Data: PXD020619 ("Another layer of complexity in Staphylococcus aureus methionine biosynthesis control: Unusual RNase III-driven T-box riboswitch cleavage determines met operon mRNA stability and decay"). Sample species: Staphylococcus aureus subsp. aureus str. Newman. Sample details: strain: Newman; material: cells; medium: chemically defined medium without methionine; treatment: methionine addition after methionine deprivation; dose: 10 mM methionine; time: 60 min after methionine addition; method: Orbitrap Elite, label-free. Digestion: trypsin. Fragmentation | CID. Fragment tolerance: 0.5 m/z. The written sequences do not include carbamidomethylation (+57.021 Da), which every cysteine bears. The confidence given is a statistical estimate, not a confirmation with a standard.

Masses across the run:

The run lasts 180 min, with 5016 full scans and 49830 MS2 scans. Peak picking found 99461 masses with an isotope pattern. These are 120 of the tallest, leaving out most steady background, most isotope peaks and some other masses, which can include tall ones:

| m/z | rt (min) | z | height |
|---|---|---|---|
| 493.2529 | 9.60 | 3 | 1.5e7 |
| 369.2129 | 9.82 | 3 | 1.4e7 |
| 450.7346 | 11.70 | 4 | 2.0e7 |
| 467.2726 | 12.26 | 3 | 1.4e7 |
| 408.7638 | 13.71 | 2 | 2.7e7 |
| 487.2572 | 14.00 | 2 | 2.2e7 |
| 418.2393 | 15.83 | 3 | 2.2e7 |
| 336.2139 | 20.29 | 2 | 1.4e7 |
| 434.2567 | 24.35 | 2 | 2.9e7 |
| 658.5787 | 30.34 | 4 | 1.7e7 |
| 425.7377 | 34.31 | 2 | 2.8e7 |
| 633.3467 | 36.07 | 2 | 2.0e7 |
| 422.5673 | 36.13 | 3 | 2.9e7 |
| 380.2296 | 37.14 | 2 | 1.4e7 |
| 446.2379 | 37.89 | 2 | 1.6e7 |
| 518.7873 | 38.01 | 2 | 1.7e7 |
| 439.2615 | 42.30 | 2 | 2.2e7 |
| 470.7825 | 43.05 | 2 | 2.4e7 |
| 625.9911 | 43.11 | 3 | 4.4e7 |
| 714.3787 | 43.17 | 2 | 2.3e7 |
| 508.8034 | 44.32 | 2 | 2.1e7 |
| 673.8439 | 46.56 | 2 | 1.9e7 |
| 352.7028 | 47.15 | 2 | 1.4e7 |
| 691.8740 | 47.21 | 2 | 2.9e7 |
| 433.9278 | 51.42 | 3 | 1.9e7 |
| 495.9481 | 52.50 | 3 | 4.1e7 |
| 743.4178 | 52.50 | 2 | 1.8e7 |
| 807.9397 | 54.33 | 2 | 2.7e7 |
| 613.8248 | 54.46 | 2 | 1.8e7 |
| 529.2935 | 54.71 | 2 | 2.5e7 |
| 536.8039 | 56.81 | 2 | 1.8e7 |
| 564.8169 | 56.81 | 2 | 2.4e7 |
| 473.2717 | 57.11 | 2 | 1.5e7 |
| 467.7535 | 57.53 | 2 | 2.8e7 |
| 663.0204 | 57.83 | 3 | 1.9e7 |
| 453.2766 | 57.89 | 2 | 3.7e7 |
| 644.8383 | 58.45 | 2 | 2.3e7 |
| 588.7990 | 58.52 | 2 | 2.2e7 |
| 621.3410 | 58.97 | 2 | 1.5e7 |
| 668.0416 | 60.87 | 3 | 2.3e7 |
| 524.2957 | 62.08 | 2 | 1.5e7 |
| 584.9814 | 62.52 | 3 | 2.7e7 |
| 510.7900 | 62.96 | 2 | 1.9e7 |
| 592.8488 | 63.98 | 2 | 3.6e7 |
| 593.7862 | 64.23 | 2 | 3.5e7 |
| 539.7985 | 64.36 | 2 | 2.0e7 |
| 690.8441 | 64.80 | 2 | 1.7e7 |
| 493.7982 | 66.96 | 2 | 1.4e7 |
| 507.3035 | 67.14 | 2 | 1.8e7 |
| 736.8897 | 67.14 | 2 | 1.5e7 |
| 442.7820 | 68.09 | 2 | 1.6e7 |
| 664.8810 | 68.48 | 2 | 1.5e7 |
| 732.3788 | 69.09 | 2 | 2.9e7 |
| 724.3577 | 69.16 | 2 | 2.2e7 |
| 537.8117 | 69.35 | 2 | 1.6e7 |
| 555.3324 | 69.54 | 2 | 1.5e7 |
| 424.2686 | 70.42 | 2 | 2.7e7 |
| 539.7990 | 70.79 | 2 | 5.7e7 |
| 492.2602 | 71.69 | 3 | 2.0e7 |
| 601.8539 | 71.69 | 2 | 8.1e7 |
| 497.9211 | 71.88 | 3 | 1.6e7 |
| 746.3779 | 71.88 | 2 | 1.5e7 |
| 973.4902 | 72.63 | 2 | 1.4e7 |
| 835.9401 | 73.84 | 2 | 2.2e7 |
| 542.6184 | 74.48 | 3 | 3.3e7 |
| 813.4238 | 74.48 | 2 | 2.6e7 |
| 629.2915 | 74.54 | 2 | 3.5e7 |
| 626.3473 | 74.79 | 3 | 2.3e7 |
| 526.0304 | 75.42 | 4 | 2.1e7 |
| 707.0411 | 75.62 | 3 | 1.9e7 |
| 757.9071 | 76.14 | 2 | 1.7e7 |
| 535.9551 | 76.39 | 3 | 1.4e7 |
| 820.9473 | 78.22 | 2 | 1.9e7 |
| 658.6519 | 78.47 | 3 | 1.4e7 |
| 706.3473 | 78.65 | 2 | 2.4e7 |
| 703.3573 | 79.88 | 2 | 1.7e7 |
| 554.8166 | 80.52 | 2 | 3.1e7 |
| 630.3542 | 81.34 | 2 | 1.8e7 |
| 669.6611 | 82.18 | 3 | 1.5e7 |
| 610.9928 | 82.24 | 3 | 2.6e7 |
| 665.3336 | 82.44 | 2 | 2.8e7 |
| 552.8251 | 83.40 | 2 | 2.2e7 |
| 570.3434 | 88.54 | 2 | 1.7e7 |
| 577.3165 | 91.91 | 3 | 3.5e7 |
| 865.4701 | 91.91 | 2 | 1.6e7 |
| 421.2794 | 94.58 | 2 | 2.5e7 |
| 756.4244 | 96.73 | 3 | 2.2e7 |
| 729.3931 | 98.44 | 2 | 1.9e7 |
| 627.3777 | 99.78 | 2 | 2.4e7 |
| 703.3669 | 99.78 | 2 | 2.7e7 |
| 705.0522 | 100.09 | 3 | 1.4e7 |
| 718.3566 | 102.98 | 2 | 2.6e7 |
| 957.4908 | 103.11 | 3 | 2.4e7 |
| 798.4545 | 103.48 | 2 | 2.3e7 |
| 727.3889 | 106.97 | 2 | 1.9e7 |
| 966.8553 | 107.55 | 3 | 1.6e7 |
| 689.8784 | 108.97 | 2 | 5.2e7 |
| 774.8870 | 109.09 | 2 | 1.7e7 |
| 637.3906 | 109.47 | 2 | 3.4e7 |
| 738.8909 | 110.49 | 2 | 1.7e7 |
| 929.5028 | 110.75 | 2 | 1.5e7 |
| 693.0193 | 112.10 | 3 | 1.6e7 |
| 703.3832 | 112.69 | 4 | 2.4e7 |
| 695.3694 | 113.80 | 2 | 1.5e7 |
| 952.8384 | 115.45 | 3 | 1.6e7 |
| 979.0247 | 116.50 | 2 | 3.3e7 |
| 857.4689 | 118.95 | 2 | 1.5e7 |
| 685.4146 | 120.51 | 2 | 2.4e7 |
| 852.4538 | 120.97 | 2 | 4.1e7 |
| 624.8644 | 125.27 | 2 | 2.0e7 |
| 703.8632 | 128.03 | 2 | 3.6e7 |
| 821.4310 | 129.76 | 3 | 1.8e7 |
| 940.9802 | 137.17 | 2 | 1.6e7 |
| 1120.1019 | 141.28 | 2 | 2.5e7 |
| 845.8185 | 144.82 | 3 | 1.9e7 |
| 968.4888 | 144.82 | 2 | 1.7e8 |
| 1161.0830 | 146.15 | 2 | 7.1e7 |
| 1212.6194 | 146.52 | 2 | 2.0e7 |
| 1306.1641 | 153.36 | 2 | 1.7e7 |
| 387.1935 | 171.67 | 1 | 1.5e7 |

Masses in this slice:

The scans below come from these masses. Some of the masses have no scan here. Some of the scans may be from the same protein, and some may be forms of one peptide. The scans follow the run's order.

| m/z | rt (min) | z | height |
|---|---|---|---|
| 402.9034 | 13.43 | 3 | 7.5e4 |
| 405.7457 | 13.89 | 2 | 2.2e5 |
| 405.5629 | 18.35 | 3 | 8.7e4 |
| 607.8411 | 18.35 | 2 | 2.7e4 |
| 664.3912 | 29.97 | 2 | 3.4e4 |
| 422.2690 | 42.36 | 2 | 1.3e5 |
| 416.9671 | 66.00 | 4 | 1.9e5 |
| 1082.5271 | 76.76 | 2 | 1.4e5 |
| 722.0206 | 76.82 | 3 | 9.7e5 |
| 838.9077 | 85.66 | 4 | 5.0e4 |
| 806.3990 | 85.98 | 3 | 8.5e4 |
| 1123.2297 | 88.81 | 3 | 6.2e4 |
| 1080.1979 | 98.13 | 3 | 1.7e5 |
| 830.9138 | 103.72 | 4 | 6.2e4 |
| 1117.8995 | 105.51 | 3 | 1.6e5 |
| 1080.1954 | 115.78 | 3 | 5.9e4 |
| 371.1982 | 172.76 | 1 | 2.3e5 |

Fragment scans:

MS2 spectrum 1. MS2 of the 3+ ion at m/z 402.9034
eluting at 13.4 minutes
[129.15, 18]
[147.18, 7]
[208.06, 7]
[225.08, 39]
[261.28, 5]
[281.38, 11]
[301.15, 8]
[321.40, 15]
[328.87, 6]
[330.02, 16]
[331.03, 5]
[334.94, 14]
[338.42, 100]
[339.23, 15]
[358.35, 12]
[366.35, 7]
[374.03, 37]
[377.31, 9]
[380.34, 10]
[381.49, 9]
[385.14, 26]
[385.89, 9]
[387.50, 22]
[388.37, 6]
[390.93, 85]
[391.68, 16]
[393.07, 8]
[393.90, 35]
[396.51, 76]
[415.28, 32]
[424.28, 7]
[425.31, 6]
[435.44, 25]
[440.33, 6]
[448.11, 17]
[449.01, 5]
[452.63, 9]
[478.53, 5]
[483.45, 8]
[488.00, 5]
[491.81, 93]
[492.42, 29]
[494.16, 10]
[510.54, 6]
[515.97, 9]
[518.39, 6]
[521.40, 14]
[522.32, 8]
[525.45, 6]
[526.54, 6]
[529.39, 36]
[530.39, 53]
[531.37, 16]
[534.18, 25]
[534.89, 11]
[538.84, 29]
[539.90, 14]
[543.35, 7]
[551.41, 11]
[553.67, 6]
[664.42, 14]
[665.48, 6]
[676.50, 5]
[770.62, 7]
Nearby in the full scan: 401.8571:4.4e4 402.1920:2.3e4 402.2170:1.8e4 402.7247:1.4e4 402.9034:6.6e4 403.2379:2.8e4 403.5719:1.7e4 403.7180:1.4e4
Best candidate: SHLVNIKGPNK
P(correct): 0.99
Source protein: TelA-like protein SAV1406 (SAV1406, P60107)
Annotation:
* 147.18 = y1
* 261.28 = y2
* 358.35 = y3
* 415.28 = y4
* 543.35 = y5
* 328.87 = y6^2+
* 770.62 = y7
* 385.89 = y7^2+
* 435.44 = y8^2+
* 491.81 = y9^2+
* 374.03 = y10^3+
* 225.08 = b2
* 338.42 = b3
* 551.41 = b5
* 664.42 = b6
* 129.15 = y1-18
* 665.48 = b6 M+1

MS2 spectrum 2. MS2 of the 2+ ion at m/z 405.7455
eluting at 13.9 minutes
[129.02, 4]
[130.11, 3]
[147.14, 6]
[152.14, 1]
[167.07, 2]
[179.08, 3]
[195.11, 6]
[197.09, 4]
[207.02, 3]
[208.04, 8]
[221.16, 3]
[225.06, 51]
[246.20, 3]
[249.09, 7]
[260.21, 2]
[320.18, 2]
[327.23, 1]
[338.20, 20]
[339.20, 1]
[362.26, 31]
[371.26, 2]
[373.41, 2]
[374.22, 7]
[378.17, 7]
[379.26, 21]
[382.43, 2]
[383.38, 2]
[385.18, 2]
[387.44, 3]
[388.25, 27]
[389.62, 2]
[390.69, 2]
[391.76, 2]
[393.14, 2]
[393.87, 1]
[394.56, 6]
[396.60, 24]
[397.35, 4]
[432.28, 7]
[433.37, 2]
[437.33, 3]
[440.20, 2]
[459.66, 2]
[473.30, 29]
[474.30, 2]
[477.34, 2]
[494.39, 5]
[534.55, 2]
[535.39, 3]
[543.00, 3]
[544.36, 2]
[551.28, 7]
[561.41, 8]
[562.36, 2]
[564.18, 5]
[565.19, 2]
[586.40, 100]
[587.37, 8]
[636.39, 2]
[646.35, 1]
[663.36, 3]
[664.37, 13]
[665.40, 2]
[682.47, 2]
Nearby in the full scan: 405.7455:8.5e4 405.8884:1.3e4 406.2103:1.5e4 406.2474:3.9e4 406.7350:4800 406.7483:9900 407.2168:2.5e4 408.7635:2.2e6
Relative to scan 1, the neutral mass is about 396.21 Da lighter. Shared peaks include that scan's b2, b3, b5, b6 and y1. Shifted by that mass: scan 1's y7 to 374.22 (y3 here).
Best candidate: SHLVNIK
P(correct): 0.99
Source protein: TelA-like protein SAV1406 (SAV1406, P60107)
Annotation:
* 147.14 = y1
* 260.21 = y2
* 374.22 = y3
* 473.30 = y4
* 586.40 = y5
* 362.26 = y6^2+
* 225.06 = b2
* 338.20 = b3
* 437.33 = b4
* 551.28 = b5
* 664.37 = b6
* 207.02 = b2-18
* 208.04 = b2-17
* 320.18 = b3-18
* 197.09 = a2
* 636.39 = a6
* 396.60 = precursor-18^2+
* 474.30 = y4 M+1
* 587.37 = y5 M+1
* 665.40 = b6 M+1

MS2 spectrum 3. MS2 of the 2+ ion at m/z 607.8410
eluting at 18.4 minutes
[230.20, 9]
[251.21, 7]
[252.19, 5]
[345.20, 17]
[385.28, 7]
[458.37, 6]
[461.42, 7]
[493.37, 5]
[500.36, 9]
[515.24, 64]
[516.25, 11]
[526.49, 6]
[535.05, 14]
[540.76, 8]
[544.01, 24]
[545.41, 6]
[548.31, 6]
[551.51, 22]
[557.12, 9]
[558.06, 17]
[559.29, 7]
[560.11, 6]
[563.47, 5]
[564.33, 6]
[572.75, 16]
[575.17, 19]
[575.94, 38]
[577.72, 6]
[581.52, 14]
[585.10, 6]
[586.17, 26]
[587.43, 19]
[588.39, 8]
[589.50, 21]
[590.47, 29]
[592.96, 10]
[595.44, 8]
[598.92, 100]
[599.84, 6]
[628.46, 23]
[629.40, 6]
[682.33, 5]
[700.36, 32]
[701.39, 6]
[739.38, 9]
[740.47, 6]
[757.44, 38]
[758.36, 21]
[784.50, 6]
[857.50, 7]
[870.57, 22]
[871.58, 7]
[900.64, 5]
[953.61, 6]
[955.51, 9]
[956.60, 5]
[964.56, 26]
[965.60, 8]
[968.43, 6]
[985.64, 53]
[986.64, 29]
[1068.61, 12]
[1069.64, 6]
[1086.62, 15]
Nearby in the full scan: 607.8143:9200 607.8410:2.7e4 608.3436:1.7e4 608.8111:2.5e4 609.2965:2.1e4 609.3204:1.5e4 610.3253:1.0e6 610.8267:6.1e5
Best candidate: TKDIEIPRDK
P(correct): 0.99
Source protein: Ribosome maturation factor RimP (rimP, A6QGG5)
Annotation:
* 515.24 = y4
* 628.46 = y5
* 757.44 = y6
* 870.57 = y7
* 985.64 = y8
* 493.37 = y8^2+
* 230.20 = b2
* 345.20 = b3
* 458.37 = b4
* 587.43 = b5
* 700.36 = b6
* 953.61 = b8
* 1068.61 = b9
* 535.05 = b9^2+
* 682.33 = b6-18
* 598.92 = precursor-18^2+
* 516.25 = y4 M+1
* 588.39 = b5 M+1
* 629.40 = y5 M+1
* 701.39 = b6 M+1
* 758.36 = y6 M+1
* 871.58 = y7 M+1
* 986.64 = y8 M+1
* 1069.64 = b9 M+1

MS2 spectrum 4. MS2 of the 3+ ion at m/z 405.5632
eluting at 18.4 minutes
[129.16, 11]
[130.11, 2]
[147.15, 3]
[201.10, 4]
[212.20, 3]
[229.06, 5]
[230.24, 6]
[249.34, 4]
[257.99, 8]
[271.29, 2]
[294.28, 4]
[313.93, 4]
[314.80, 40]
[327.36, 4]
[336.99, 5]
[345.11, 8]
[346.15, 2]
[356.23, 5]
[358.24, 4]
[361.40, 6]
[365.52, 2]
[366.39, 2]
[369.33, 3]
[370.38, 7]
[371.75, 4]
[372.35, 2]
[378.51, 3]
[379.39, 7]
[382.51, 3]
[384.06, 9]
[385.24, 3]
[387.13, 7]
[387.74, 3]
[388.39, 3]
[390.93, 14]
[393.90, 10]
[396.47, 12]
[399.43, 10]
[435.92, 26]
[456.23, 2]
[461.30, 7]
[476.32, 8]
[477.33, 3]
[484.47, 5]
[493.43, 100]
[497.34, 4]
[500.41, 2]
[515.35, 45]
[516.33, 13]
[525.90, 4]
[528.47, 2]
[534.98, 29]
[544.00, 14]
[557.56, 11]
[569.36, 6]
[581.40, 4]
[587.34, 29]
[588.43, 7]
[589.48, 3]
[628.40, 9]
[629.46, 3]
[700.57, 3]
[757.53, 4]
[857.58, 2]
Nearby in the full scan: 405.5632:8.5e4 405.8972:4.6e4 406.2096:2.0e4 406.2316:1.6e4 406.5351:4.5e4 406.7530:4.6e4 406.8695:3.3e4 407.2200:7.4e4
Same neutral mass as scan 3, at another charge and at about the same time. Recurring here: that scan's b2, b3, b5, b9^2+, y4, y5, y6 and y8^2+.
Best candidate: TKDIEIPRDK
P(correct): 0.99
Source protein: Ribosome maturation factor RimP (rimP, A6QGG5)
Annotation:
* 147.15 = y1
* 515.35 = y4
* 628.40 = y5
* 314.80 = y5^2+
* 757.53 = y6
* 379.39 = y6^2+
* 435.92 = y7^2+
* 493.43 = y8^2+
* 557.56 = y9^2+
* 230.24 = b2
* 345.11 = b3
* 587.34 = b5
* 294.28 = b5^2+
* 399.43 = b7^2+
* 534.98 = b9^2+
* 129.16 = y1-18
* 497.34 = y4-18
* 212.20 = b2-18
* 516.33 = y4 M+1
* 588.43 = b5 M+1
* 629.46 = y5 M+1

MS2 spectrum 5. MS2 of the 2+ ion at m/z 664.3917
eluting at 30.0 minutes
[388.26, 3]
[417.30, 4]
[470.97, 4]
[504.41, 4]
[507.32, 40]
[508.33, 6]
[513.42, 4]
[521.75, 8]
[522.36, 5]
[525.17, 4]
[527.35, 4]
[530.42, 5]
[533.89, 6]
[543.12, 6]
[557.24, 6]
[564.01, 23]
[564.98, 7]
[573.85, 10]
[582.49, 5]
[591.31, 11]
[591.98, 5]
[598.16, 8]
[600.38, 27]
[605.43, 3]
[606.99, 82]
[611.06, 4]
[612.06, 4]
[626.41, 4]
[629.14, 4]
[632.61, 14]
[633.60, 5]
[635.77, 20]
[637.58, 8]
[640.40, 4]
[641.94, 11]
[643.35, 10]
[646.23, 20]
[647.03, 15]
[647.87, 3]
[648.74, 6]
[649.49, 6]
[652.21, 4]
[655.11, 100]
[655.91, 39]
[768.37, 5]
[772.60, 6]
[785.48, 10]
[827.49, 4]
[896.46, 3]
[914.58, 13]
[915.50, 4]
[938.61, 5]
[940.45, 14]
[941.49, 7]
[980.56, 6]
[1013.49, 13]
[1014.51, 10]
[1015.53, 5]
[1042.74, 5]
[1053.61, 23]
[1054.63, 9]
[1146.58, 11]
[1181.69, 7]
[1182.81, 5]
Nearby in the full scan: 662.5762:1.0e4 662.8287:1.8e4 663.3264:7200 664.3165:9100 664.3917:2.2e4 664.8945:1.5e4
Best candidate: DGIKEHFILKK
P(correct): 0.99
Source protein: Uncharacterized protein (NWMN_2444, A0A0H3KIY0)
Annotation:
* 388.26 = y3
* 785.48 = y6
* 914.58 = y7
* 1042.74 = y8
* 606.99 = y10^2+
* 827.49 = b7
* 940.45 = b8
* 1053.61 = b9
* 1181.69 = b10
* 591.31 = b10^2+
* 896.46 = y7-18
* 525.17 = b5-18
* 655.11 = precursor-18^2+
* 915.50 = y7 M+1
* 941.49 = b8 M+1
* 1054.63 = b9 M+1
* 1182.81 = b10 M+1

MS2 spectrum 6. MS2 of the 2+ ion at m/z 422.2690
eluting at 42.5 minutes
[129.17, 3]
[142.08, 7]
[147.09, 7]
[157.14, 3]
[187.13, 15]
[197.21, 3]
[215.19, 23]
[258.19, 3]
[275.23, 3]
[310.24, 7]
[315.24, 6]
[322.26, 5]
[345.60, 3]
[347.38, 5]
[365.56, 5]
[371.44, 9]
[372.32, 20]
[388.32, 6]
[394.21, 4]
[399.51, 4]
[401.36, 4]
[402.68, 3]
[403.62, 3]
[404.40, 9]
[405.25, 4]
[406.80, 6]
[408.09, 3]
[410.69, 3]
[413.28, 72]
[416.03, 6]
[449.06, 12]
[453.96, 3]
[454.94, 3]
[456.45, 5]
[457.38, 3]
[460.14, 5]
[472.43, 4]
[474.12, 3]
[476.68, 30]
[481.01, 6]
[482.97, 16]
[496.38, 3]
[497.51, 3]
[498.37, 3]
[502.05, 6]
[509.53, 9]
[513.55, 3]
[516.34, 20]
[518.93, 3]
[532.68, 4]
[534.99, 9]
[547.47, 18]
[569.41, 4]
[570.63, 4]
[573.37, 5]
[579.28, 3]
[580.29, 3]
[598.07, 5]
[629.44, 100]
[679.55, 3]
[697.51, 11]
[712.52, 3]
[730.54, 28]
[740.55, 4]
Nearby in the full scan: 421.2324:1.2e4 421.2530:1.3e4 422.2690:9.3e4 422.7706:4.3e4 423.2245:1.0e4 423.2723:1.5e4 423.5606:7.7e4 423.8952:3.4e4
Best candidate: ITIQLQK
P(correct): 0.99
Source protein: TelA-like protein SAV1406 (SAV1406, P60107)
Annotation:
* 147.09 = y1
* 275.23 = y2
* 388.32 = y3
* 516.34 = y4
* 629.44 = y5
* 730.54 = y6
* 215.19 = b2
* 456.45 = b4
* 569.41 = b5
* 697.51 = b6
* 129.17 = y1-18
* 258.19 = y2-17
* 712.52 = y6-18
* 197.21 = b2-18
* 310.24 = b3-18
* 679.55 = b6-18
* 187.13 = a2
* 413.28 = precursor-18^2+

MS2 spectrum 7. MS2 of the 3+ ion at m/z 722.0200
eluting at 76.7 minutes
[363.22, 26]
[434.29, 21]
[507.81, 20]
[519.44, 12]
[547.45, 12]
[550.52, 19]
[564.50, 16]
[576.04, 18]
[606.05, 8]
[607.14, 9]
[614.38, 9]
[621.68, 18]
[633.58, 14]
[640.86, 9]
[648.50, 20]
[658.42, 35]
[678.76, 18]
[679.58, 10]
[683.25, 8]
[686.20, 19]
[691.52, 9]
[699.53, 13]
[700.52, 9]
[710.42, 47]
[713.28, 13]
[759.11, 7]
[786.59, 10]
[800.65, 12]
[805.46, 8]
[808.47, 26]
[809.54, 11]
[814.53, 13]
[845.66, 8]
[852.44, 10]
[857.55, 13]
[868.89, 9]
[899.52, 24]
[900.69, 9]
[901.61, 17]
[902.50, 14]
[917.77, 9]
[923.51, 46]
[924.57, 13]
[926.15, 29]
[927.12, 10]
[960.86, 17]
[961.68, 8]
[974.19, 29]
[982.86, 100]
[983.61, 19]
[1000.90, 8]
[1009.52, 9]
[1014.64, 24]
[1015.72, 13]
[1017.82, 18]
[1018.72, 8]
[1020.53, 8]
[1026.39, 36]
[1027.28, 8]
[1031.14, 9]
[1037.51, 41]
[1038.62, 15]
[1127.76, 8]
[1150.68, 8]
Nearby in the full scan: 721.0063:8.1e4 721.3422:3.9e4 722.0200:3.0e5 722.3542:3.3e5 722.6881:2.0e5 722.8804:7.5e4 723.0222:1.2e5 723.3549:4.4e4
Best candidate: ISIDKEGGVDLNDCTLASEK
P(correct): 0.99
Source protein: Ribosome maturation factor RimP (rimP, A6QGG5)
Annotation:
* 363.22 = y3
* 434.29 = y4
* 547.45 = y5
* 648.50 = y6
* 808.47 = y7
* 923.51 = y8
* 1037.51 = y9
* 519.44 = y9^2+
* 1150.68 = y10
* 576.04 = y10^2+
* 633.58 = y11^2+
* 926.15 = y17^2+
* 982.86 = y18^2+
* 1026.39 = y19^2+
* 899.52 = b9
* 1014.64 = b10
* 507.81 = b10^2+
* 1127.76 = b11
* 564.50 = b11^2+
* 621.68 = b12^2+
* 759.11 = b14^2+
* 901.61 = b17^2+
* 1009.52 = b19^2+
* 1020.53 = y9-17
* 658.42 = a6
* 900.69 = b9 M+1
* 924.57 = y8 M+1
* 1015.72 = b10 M+1
* 1038.62 = y9 M+1

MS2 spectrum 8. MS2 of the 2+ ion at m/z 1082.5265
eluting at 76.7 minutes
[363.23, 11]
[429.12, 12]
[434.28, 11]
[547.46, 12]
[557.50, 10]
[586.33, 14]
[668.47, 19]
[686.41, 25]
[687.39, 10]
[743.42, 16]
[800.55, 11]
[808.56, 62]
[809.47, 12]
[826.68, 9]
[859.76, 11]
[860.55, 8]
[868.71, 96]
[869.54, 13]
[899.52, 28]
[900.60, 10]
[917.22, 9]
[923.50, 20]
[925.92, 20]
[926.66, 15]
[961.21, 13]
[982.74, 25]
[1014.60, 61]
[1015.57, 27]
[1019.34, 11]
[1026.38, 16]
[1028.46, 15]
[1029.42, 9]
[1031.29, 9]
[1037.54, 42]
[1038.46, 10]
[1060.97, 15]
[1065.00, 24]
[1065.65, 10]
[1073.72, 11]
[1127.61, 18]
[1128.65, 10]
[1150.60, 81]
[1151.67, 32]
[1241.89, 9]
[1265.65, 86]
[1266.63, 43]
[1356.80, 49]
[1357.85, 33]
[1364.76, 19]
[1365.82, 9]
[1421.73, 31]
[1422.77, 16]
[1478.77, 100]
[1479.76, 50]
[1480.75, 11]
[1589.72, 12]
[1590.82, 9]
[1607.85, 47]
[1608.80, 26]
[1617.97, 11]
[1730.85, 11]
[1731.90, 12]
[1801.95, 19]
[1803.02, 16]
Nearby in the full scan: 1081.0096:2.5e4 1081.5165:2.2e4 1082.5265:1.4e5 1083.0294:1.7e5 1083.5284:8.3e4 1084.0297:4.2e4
Same neutral mass as scan 7, at another charge and at about the same time. The peaks in common include that scan's y4, y5, y7, y8, y9, y10, y17^2+ and y18^2+.
Best candidate: ISIDKEGGVDLNDCTLASEK
P(correct): 0.99
Source protein: Ribosome maturation factor RimP (rimP, A6QGG5)
Annotation:
* 363.23 = y3
* 434.28 = y4
* 547.46 = y5
* 808.56 = y7
* 923.50 = y8
* 1037.54 = y9
* 1150.60 = y10
* 1265.65 = y11
* 1364.76 = y12
* 1421.73 = y13
* 1478.77 = y14
* 1607.85 = y15
* 868.71 = y16^2+
* 925.92 = y17^2+
* 982.74 = y18^2+
* 557.50 = b5
* 686.41 = b6
* 743.42 = b7
* 800.55 = b8
* 899.52 = b9
* 1014.60 = b10
* 1127.61 = b11
* 1356.80 = b13
* 1617.97 = b15
* 1730.85 = b16
* 1801.95 = b17
* 668.47 = b6-18
* 1073.72 = precursor-18^2+
* 687.39 = b6 M+1
* 809.47 = y7 M+1
* 900.60 = b9 M+1
* 1015.57 = b10 M+1
* 1038.46 = y9 M+1
* 1128.65 = b11 M+1
* 1151.67 = y10 M+1
* 1266.63 = y11 M+1
* 1357.85 = b13 M+1
* 1365.82 = y12 M+1
* 1422.77 = y13 M+1
* 1479.76 = y14 M+1
* 1608.80 = y15 M+1
* 1731.90 = b16 M+1
* 1803.02 = b17 M+1

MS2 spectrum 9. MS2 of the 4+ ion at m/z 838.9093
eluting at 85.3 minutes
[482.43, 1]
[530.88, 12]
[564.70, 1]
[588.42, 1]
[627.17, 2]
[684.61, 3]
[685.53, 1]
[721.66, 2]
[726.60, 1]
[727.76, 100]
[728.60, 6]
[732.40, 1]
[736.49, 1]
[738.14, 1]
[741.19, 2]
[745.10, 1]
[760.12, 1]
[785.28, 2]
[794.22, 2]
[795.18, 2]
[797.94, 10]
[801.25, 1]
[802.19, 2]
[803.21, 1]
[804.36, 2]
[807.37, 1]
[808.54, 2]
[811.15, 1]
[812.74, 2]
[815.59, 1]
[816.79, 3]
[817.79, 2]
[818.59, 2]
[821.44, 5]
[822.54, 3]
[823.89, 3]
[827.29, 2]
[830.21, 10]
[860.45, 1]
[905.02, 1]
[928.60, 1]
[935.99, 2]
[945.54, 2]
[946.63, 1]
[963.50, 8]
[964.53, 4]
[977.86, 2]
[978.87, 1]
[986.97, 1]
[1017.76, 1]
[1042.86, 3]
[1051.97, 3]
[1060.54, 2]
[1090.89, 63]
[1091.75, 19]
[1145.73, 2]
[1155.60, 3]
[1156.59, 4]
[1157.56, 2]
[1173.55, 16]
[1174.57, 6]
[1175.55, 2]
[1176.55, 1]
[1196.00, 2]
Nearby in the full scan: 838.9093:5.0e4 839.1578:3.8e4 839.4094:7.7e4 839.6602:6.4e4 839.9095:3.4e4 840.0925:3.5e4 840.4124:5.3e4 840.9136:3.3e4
Best candidate: ISEAM(+15.99)DANDPIPEM(+15.99)YYLDVASPGAERPIKK
P(correct): 0.90
Source protein: Ribosome maturation factor RimP (rimP, A6QGG5)
Annotation:
* 684.61 = y13^2+
* 1090.89 = y19^2+
* 727.76 = y19^3+
* 963.50 = b9
* 530.88 = b10^2+
* 1173.55 = b11
* 1155.60 = b11-18
* 1156.59 = b11-17
* 964.53 = b9 M+1
* 1157.56 = b11-17 M+1
* 1174.57 = b11 M+1

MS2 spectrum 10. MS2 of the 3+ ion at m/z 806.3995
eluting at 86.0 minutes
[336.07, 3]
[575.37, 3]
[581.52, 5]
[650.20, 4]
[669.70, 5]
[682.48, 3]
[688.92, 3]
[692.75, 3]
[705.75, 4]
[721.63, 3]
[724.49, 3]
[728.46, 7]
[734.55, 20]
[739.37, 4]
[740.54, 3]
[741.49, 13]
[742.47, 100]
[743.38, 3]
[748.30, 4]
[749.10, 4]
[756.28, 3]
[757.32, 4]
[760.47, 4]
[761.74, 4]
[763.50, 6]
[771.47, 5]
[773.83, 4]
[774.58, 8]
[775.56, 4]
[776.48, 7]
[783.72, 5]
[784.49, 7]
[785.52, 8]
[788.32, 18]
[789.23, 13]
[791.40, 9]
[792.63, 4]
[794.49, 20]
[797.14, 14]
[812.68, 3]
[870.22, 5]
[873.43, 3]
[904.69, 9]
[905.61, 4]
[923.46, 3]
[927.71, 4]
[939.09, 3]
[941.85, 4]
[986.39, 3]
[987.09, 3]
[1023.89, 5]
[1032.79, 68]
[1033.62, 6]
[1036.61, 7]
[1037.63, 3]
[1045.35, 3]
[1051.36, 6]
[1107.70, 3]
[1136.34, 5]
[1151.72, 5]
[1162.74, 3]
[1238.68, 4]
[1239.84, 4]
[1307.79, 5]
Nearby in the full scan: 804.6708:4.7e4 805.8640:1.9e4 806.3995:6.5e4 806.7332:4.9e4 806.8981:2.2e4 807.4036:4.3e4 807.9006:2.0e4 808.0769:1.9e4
Best candidate: ESHPLDDFISDKELSNTTIQK
P(correct): 0.99
Source protein: TelA-like protein SAV1406 (SAV1406, P60107)
Annotation:
* 791.40 = y7
* 904.69 = y8
* 581.52 = y10^2+
* 682.48 = y12^2+
* 812.68 = y14^2+
* 870.22 = y15^2+
* 927.71 = y16^2+
* 1032.79 = y18^2+
* 734.55 = y19^3+
* 794.49 = b7
* 776.48 = b7-18
* 923.46 = b8-18
* 1036.61 = b9-18
* 905.61 = y8 M+1
* 1037.63 = b9-18 M+1

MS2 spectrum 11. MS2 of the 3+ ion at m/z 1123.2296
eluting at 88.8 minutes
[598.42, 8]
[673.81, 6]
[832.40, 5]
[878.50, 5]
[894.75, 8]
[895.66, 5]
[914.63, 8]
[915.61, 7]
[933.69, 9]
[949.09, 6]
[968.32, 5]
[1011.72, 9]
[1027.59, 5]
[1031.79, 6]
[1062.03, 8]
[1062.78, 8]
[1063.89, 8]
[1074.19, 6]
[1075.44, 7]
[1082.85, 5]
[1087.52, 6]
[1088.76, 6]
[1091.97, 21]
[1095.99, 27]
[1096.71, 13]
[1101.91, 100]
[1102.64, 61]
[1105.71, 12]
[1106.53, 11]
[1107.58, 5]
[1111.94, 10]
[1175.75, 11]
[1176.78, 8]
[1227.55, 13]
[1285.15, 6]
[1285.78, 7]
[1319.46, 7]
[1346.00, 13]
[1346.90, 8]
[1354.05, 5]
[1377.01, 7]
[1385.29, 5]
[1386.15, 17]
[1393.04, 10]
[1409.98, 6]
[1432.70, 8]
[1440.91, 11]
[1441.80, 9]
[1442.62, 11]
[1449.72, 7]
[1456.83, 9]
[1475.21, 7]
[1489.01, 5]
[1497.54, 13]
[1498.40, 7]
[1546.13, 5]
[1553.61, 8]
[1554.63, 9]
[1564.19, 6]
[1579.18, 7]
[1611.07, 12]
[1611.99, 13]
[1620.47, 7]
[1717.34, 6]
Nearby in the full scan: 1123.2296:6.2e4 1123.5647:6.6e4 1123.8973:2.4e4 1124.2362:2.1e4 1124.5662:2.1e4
Best candidate: KLNEINSDIQNM(+15.99)YAENQGLLETDKTIIDK at M+1
P(correct): 0.50
Runners-up: KLNEINSDIQ(+0.98)NM(+15.99)YAENQGLLETDKTIIDK, probability 0.20; KLNEINSDIQN(+0.98)M(+15.99)YAENQGLLETDKTIIDK, probability 0.05; KLNEINSDIQNM(+15.99)YAENQ(+0.98)GLLETDKTIIDK, probability 0.05
Source protein: Uncharacterized protein (NWMN_2444, A0A0H3KIY0), if the peptide is right
Annotation for the leading candidate:
* 933.69 = y8
* 1062.78 = y9
* 1175.75 = y10
* 1346.00 = y12
* 894.75 = y16^2+
* 1227.55 = y21^2+
* 1385.29 = y24^2+
* 598.42 = b5
* 914.63 = b8
* 1027.59 = b9
* 1011.72 = b17^2+
* 1096.71 = b19^2+
* 1553.61 = b27^2+
* 1456.83 = y13-17
* 1611.07 = b28^2+ or y28-18^2+
* 1176.78 = y10 M+1
* 1346.90 = y12 M+1

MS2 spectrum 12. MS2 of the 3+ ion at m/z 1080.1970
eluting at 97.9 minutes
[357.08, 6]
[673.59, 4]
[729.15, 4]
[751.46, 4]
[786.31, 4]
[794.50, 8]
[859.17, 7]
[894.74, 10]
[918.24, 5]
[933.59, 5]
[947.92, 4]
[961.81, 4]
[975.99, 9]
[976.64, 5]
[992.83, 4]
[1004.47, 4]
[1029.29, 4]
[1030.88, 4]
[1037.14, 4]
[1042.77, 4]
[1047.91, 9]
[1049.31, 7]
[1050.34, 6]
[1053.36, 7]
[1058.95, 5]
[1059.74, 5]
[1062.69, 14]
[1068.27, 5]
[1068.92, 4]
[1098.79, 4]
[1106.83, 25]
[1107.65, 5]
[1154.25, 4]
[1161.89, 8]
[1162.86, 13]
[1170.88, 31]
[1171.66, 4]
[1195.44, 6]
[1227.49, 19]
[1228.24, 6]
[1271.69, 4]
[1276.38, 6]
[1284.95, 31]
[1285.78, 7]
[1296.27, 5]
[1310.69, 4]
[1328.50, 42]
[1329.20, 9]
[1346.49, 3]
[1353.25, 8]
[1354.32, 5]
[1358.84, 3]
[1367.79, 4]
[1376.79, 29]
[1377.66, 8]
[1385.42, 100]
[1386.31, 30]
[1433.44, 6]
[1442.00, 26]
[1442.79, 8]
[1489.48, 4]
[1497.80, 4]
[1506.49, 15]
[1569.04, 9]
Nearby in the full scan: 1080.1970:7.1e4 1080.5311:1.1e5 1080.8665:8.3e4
Best candidate: LNEINSDIQNM(+15.99)YAENQGLLETDKTIIDK
P(correct): 0.50
Runners-up: INEINSDIQNM(+15.99)YAENQGLLETDKTIIDK, probability 0.50
Mass alone cannot separate the I and L versions.
Source protein: Uncharacterized protein (NWMN_2444, A0A0H3KIY0)
Annotation for the leading candidate:
* 933.59 = y8
* 1062.69 = y9
* 673.59 = y12^2+
* 794.50 = y14^2+
* 859.17 = y15^2+
* 894.74 = y16^2+
* 1106.83 = y19^2+
* 1170.88 = y20^2+
* 1227.49 = y21^2+
* 1284.95 = y22^2+
* 1328.50 = y23^2+
* 1385.42 = y24^2+
* 1442.00 = y25^2+
* 1506.49 = y26^2+
* 786.31 = b7
* 1489.48 = b26^2+
* 975.99 = y17^2+ or b17^2+

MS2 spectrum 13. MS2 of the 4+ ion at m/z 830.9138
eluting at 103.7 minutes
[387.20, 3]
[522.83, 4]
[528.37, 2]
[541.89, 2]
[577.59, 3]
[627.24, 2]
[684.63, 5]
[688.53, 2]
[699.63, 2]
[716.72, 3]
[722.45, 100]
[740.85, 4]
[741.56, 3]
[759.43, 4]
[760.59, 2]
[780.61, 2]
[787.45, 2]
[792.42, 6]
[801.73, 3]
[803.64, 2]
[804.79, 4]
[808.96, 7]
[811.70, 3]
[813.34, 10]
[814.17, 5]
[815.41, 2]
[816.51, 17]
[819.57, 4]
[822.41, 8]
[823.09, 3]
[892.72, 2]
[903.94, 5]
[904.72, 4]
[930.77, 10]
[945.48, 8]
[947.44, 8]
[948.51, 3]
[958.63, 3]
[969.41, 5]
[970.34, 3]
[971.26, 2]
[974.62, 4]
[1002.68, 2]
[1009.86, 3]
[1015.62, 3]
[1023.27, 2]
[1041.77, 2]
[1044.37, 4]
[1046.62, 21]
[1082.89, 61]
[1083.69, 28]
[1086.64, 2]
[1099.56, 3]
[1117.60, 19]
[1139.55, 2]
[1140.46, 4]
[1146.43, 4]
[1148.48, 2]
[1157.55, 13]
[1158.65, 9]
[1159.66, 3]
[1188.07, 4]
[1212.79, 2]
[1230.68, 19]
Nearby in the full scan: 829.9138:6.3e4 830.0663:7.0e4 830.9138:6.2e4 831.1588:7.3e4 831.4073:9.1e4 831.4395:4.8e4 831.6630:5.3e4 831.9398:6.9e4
Best candidate: ISEAMDANDPIPEMYYLDVASPGAERPIKK
P(correct): 0.90
Source protein: Ribosome maturation factor RimP (rimP, A6QGG5)
Annotation:
* 722.45 = y19^3+
* 930.77 = y25^3+
* 947.44 = b9
* 1044.37 = b10
* 1157.55 = b11
* 1082.89 = y19^2+ or y10
* 948.51 = b9 M+1
* 1158.65 = b11 M+1

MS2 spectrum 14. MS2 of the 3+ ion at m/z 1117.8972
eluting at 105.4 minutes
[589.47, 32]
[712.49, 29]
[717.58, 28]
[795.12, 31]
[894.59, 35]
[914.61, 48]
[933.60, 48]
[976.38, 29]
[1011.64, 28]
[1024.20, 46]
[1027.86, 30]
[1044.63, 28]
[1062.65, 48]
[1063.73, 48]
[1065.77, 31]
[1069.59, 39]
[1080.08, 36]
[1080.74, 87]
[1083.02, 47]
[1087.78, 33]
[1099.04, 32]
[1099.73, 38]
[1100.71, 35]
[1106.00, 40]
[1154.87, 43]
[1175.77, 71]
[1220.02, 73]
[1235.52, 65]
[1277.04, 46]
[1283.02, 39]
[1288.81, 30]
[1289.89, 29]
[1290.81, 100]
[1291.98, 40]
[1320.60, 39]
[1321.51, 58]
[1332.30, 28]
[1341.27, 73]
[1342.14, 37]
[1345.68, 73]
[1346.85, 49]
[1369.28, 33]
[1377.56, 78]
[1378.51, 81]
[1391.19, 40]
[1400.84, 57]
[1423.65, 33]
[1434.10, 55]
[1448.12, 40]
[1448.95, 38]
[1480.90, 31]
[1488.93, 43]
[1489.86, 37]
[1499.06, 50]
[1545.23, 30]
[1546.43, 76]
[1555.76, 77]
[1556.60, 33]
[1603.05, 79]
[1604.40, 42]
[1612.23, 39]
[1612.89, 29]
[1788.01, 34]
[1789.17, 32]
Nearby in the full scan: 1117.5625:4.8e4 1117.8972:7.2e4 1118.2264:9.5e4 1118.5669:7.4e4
Best candidate: KLNEINSDIQNMYAEN(+0.98)QGLLETDKTIIDK
P(correct): 0.40
Runners-up: KLNEINSDIQNMYAENQ(+0.98)GLLETDKTIIDK, probability 0.30; KLNEINSDIQN(+0.98)MYAENQGLLETDKTIIDK, probability 0.15
These differ only in where the modification sits.
Source protein: Uncharacterized protein (NWMN_2444, A0A0H3KIY0)
Annotation for the leading candidate:
* 589.47 = y5
* 717.58 = y6
* 933.60 = y8
* 1062.65 = y9
* 1175.77 = y10
* 1288.81 = y11
* 795.12 = y14^2+
* 976.38 = y17^2+
* 1099.04 = y19^2+
* 1220.02 = y21^2+
* 1320.60 = y23^2+
* 1499.06 = y26^2+
* 1555.76 = y27^2+
* 1612.23 = y28^2+
* 712.49 = b6
* 914.61 = b8
* 1400.84 = b12
* 1044.63 = y9-18
* 1289.89 = y11 M+1

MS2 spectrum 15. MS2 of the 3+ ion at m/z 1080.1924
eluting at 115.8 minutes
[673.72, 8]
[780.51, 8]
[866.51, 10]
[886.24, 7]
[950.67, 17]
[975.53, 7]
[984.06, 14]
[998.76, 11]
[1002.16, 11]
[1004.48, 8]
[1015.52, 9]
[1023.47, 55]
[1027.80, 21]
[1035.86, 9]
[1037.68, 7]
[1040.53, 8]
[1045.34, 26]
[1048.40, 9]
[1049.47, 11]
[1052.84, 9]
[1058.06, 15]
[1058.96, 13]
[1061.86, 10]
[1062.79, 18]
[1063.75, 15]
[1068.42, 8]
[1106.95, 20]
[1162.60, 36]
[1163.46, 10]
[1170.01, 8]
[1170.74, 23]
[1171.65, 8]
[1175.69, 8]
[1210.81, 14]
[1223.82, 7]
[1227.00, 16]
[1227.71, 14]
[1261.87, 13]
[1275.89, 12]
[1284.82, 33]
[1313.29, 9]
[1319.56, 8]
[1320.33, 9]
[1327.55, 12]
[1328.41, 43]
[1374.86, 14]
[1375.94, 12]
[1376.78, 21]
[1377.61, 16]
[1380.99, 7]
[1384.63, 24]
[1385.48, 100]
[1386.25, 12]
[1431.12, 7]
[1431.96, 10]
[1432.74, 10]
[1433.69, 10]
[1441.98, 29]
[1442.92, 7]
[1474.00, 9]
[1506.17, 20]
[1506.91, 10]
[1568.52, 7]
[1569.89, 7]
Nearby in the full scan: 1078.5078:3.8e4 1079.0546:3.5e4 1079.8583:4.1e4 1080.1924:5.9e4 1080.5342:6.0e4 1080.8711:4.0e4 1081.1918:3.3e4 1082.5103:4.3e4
Best candidate: LNEINSDIQNM(+15.99)YAENQGLLETDKTIIDK
P(correct): 0.45
Runners-up: INEINSDIQNM(+15.99)YAENQGLLETDKTIIDK, probability 0.45
Mass alone cannot separate the I and L versions.
Source protein: Uncharacterized protein (NWMN_2444, A0A0H3KIY0)
Annotation for the leading candidate:
* 1175.69 = y10
* 673.72 = y12^2+
* 1474.00 = y13
* 1049.47 = y18^2+
* 1106.95 = y19^2+
* 1170.74 = y20^2+
* 1227.00 = y21^2+
* 1284.82 = y22^2+
* 1328.41 = y23^2+
* 1385.48 = y24^2+
* 1441.98 = y25^2+
* 1506.17 = y26^2+
* 1261.87 = b22^2+
* 1569.89 = y14-18
* 1040.53 = y18-18^2+
* 1023.47 = b18-18^2+
* 1432.74 = b25^2+ or y25-18^2+

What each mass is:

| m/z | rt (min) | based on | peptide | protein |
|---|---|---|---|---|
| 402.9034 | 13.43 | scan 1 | SHLVNIKGPNK | SAV1406 |
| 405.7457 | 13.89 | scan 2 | SHLVNIK | SAV1406 |
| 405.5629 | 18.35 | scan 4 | TKDIEIPRDK | rimP |
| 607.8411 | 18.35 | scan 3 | TKDIEIPRDK | rimP |
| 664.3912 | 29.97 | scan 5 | DGIKEHFILKK | Uncharacterized protein (A0A0H3KIY0) |
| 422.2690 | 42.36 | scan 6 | ITIQLQK | SAV1406 |
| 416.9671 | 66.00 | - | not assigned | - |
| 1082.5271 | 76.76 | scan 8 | ISIDKEGGVDLNDCTLASEK | rimP |
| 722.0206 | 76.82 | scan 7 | ISIDKEGGVDLNDCTLASEK | rimP |
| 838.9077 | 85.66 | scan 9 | ISEAM(+15.99)DANDPIPEM(+15.99)YYLDVASPGAERPIKK | rimP |
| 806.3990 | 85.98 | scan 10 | ESHPLDDFISDKELSNTTIQK | SAV1406 |
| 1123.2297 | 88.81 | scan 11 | KLNEINSDIQNM(+15.99)YAENQGLLETDKTIIDK at M+1 (uncertain) | Uncharacterized protein (A0A0H3KIY0), if the peptide is right |
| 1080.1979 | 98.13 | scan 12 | LNEINSDIQNM(+15.99)YAENQGLLETDKTIIDK (I or L uncertain) | Uncharacterized protein (A0A0H3KIY0) |
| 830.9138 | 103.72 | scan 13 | ISEAMDANDPIPEMYYLDVASPGAERPIKK | rimP |
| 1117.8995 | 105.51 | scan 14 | KLNEINSDIQNMYAEN(+0.98)QGLLETDKTIIDK (site uncertain) | Uncharacterized protein (A0A0H3KIY0) |
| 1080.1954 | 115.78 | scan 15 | LNEINSDIQNM(+15.99)YAENQGLLETDKTIIDK (I or L uncertain) | Uncharacterized protein (A0A0H3KIY0) |
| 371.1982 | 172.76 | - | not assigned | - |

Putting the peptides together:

- Scans 1, 2, 6 and 10: 4 peptides of TelA-like protein SAV1406 (SAV1406, P60107). These scans cover residues 9-29, 140-146 and 366-376 of its 378 residues.
- Scans 3, 4, 7, 8, 9 and 13: 3 peptides of Ribosome maturation factor RimP (rimP, A6QGG5). These scans cover residues 39-88 and 136-145 of its 155 residues.
- Scans 5, 12, 14 and 15: 3 peptides of Uncharacterized protein (NWMN_2444, A0A0H3KIY0). These scans cover residues 13-23 and 30-58 of its 85 residues. Scan 11 may belong here too.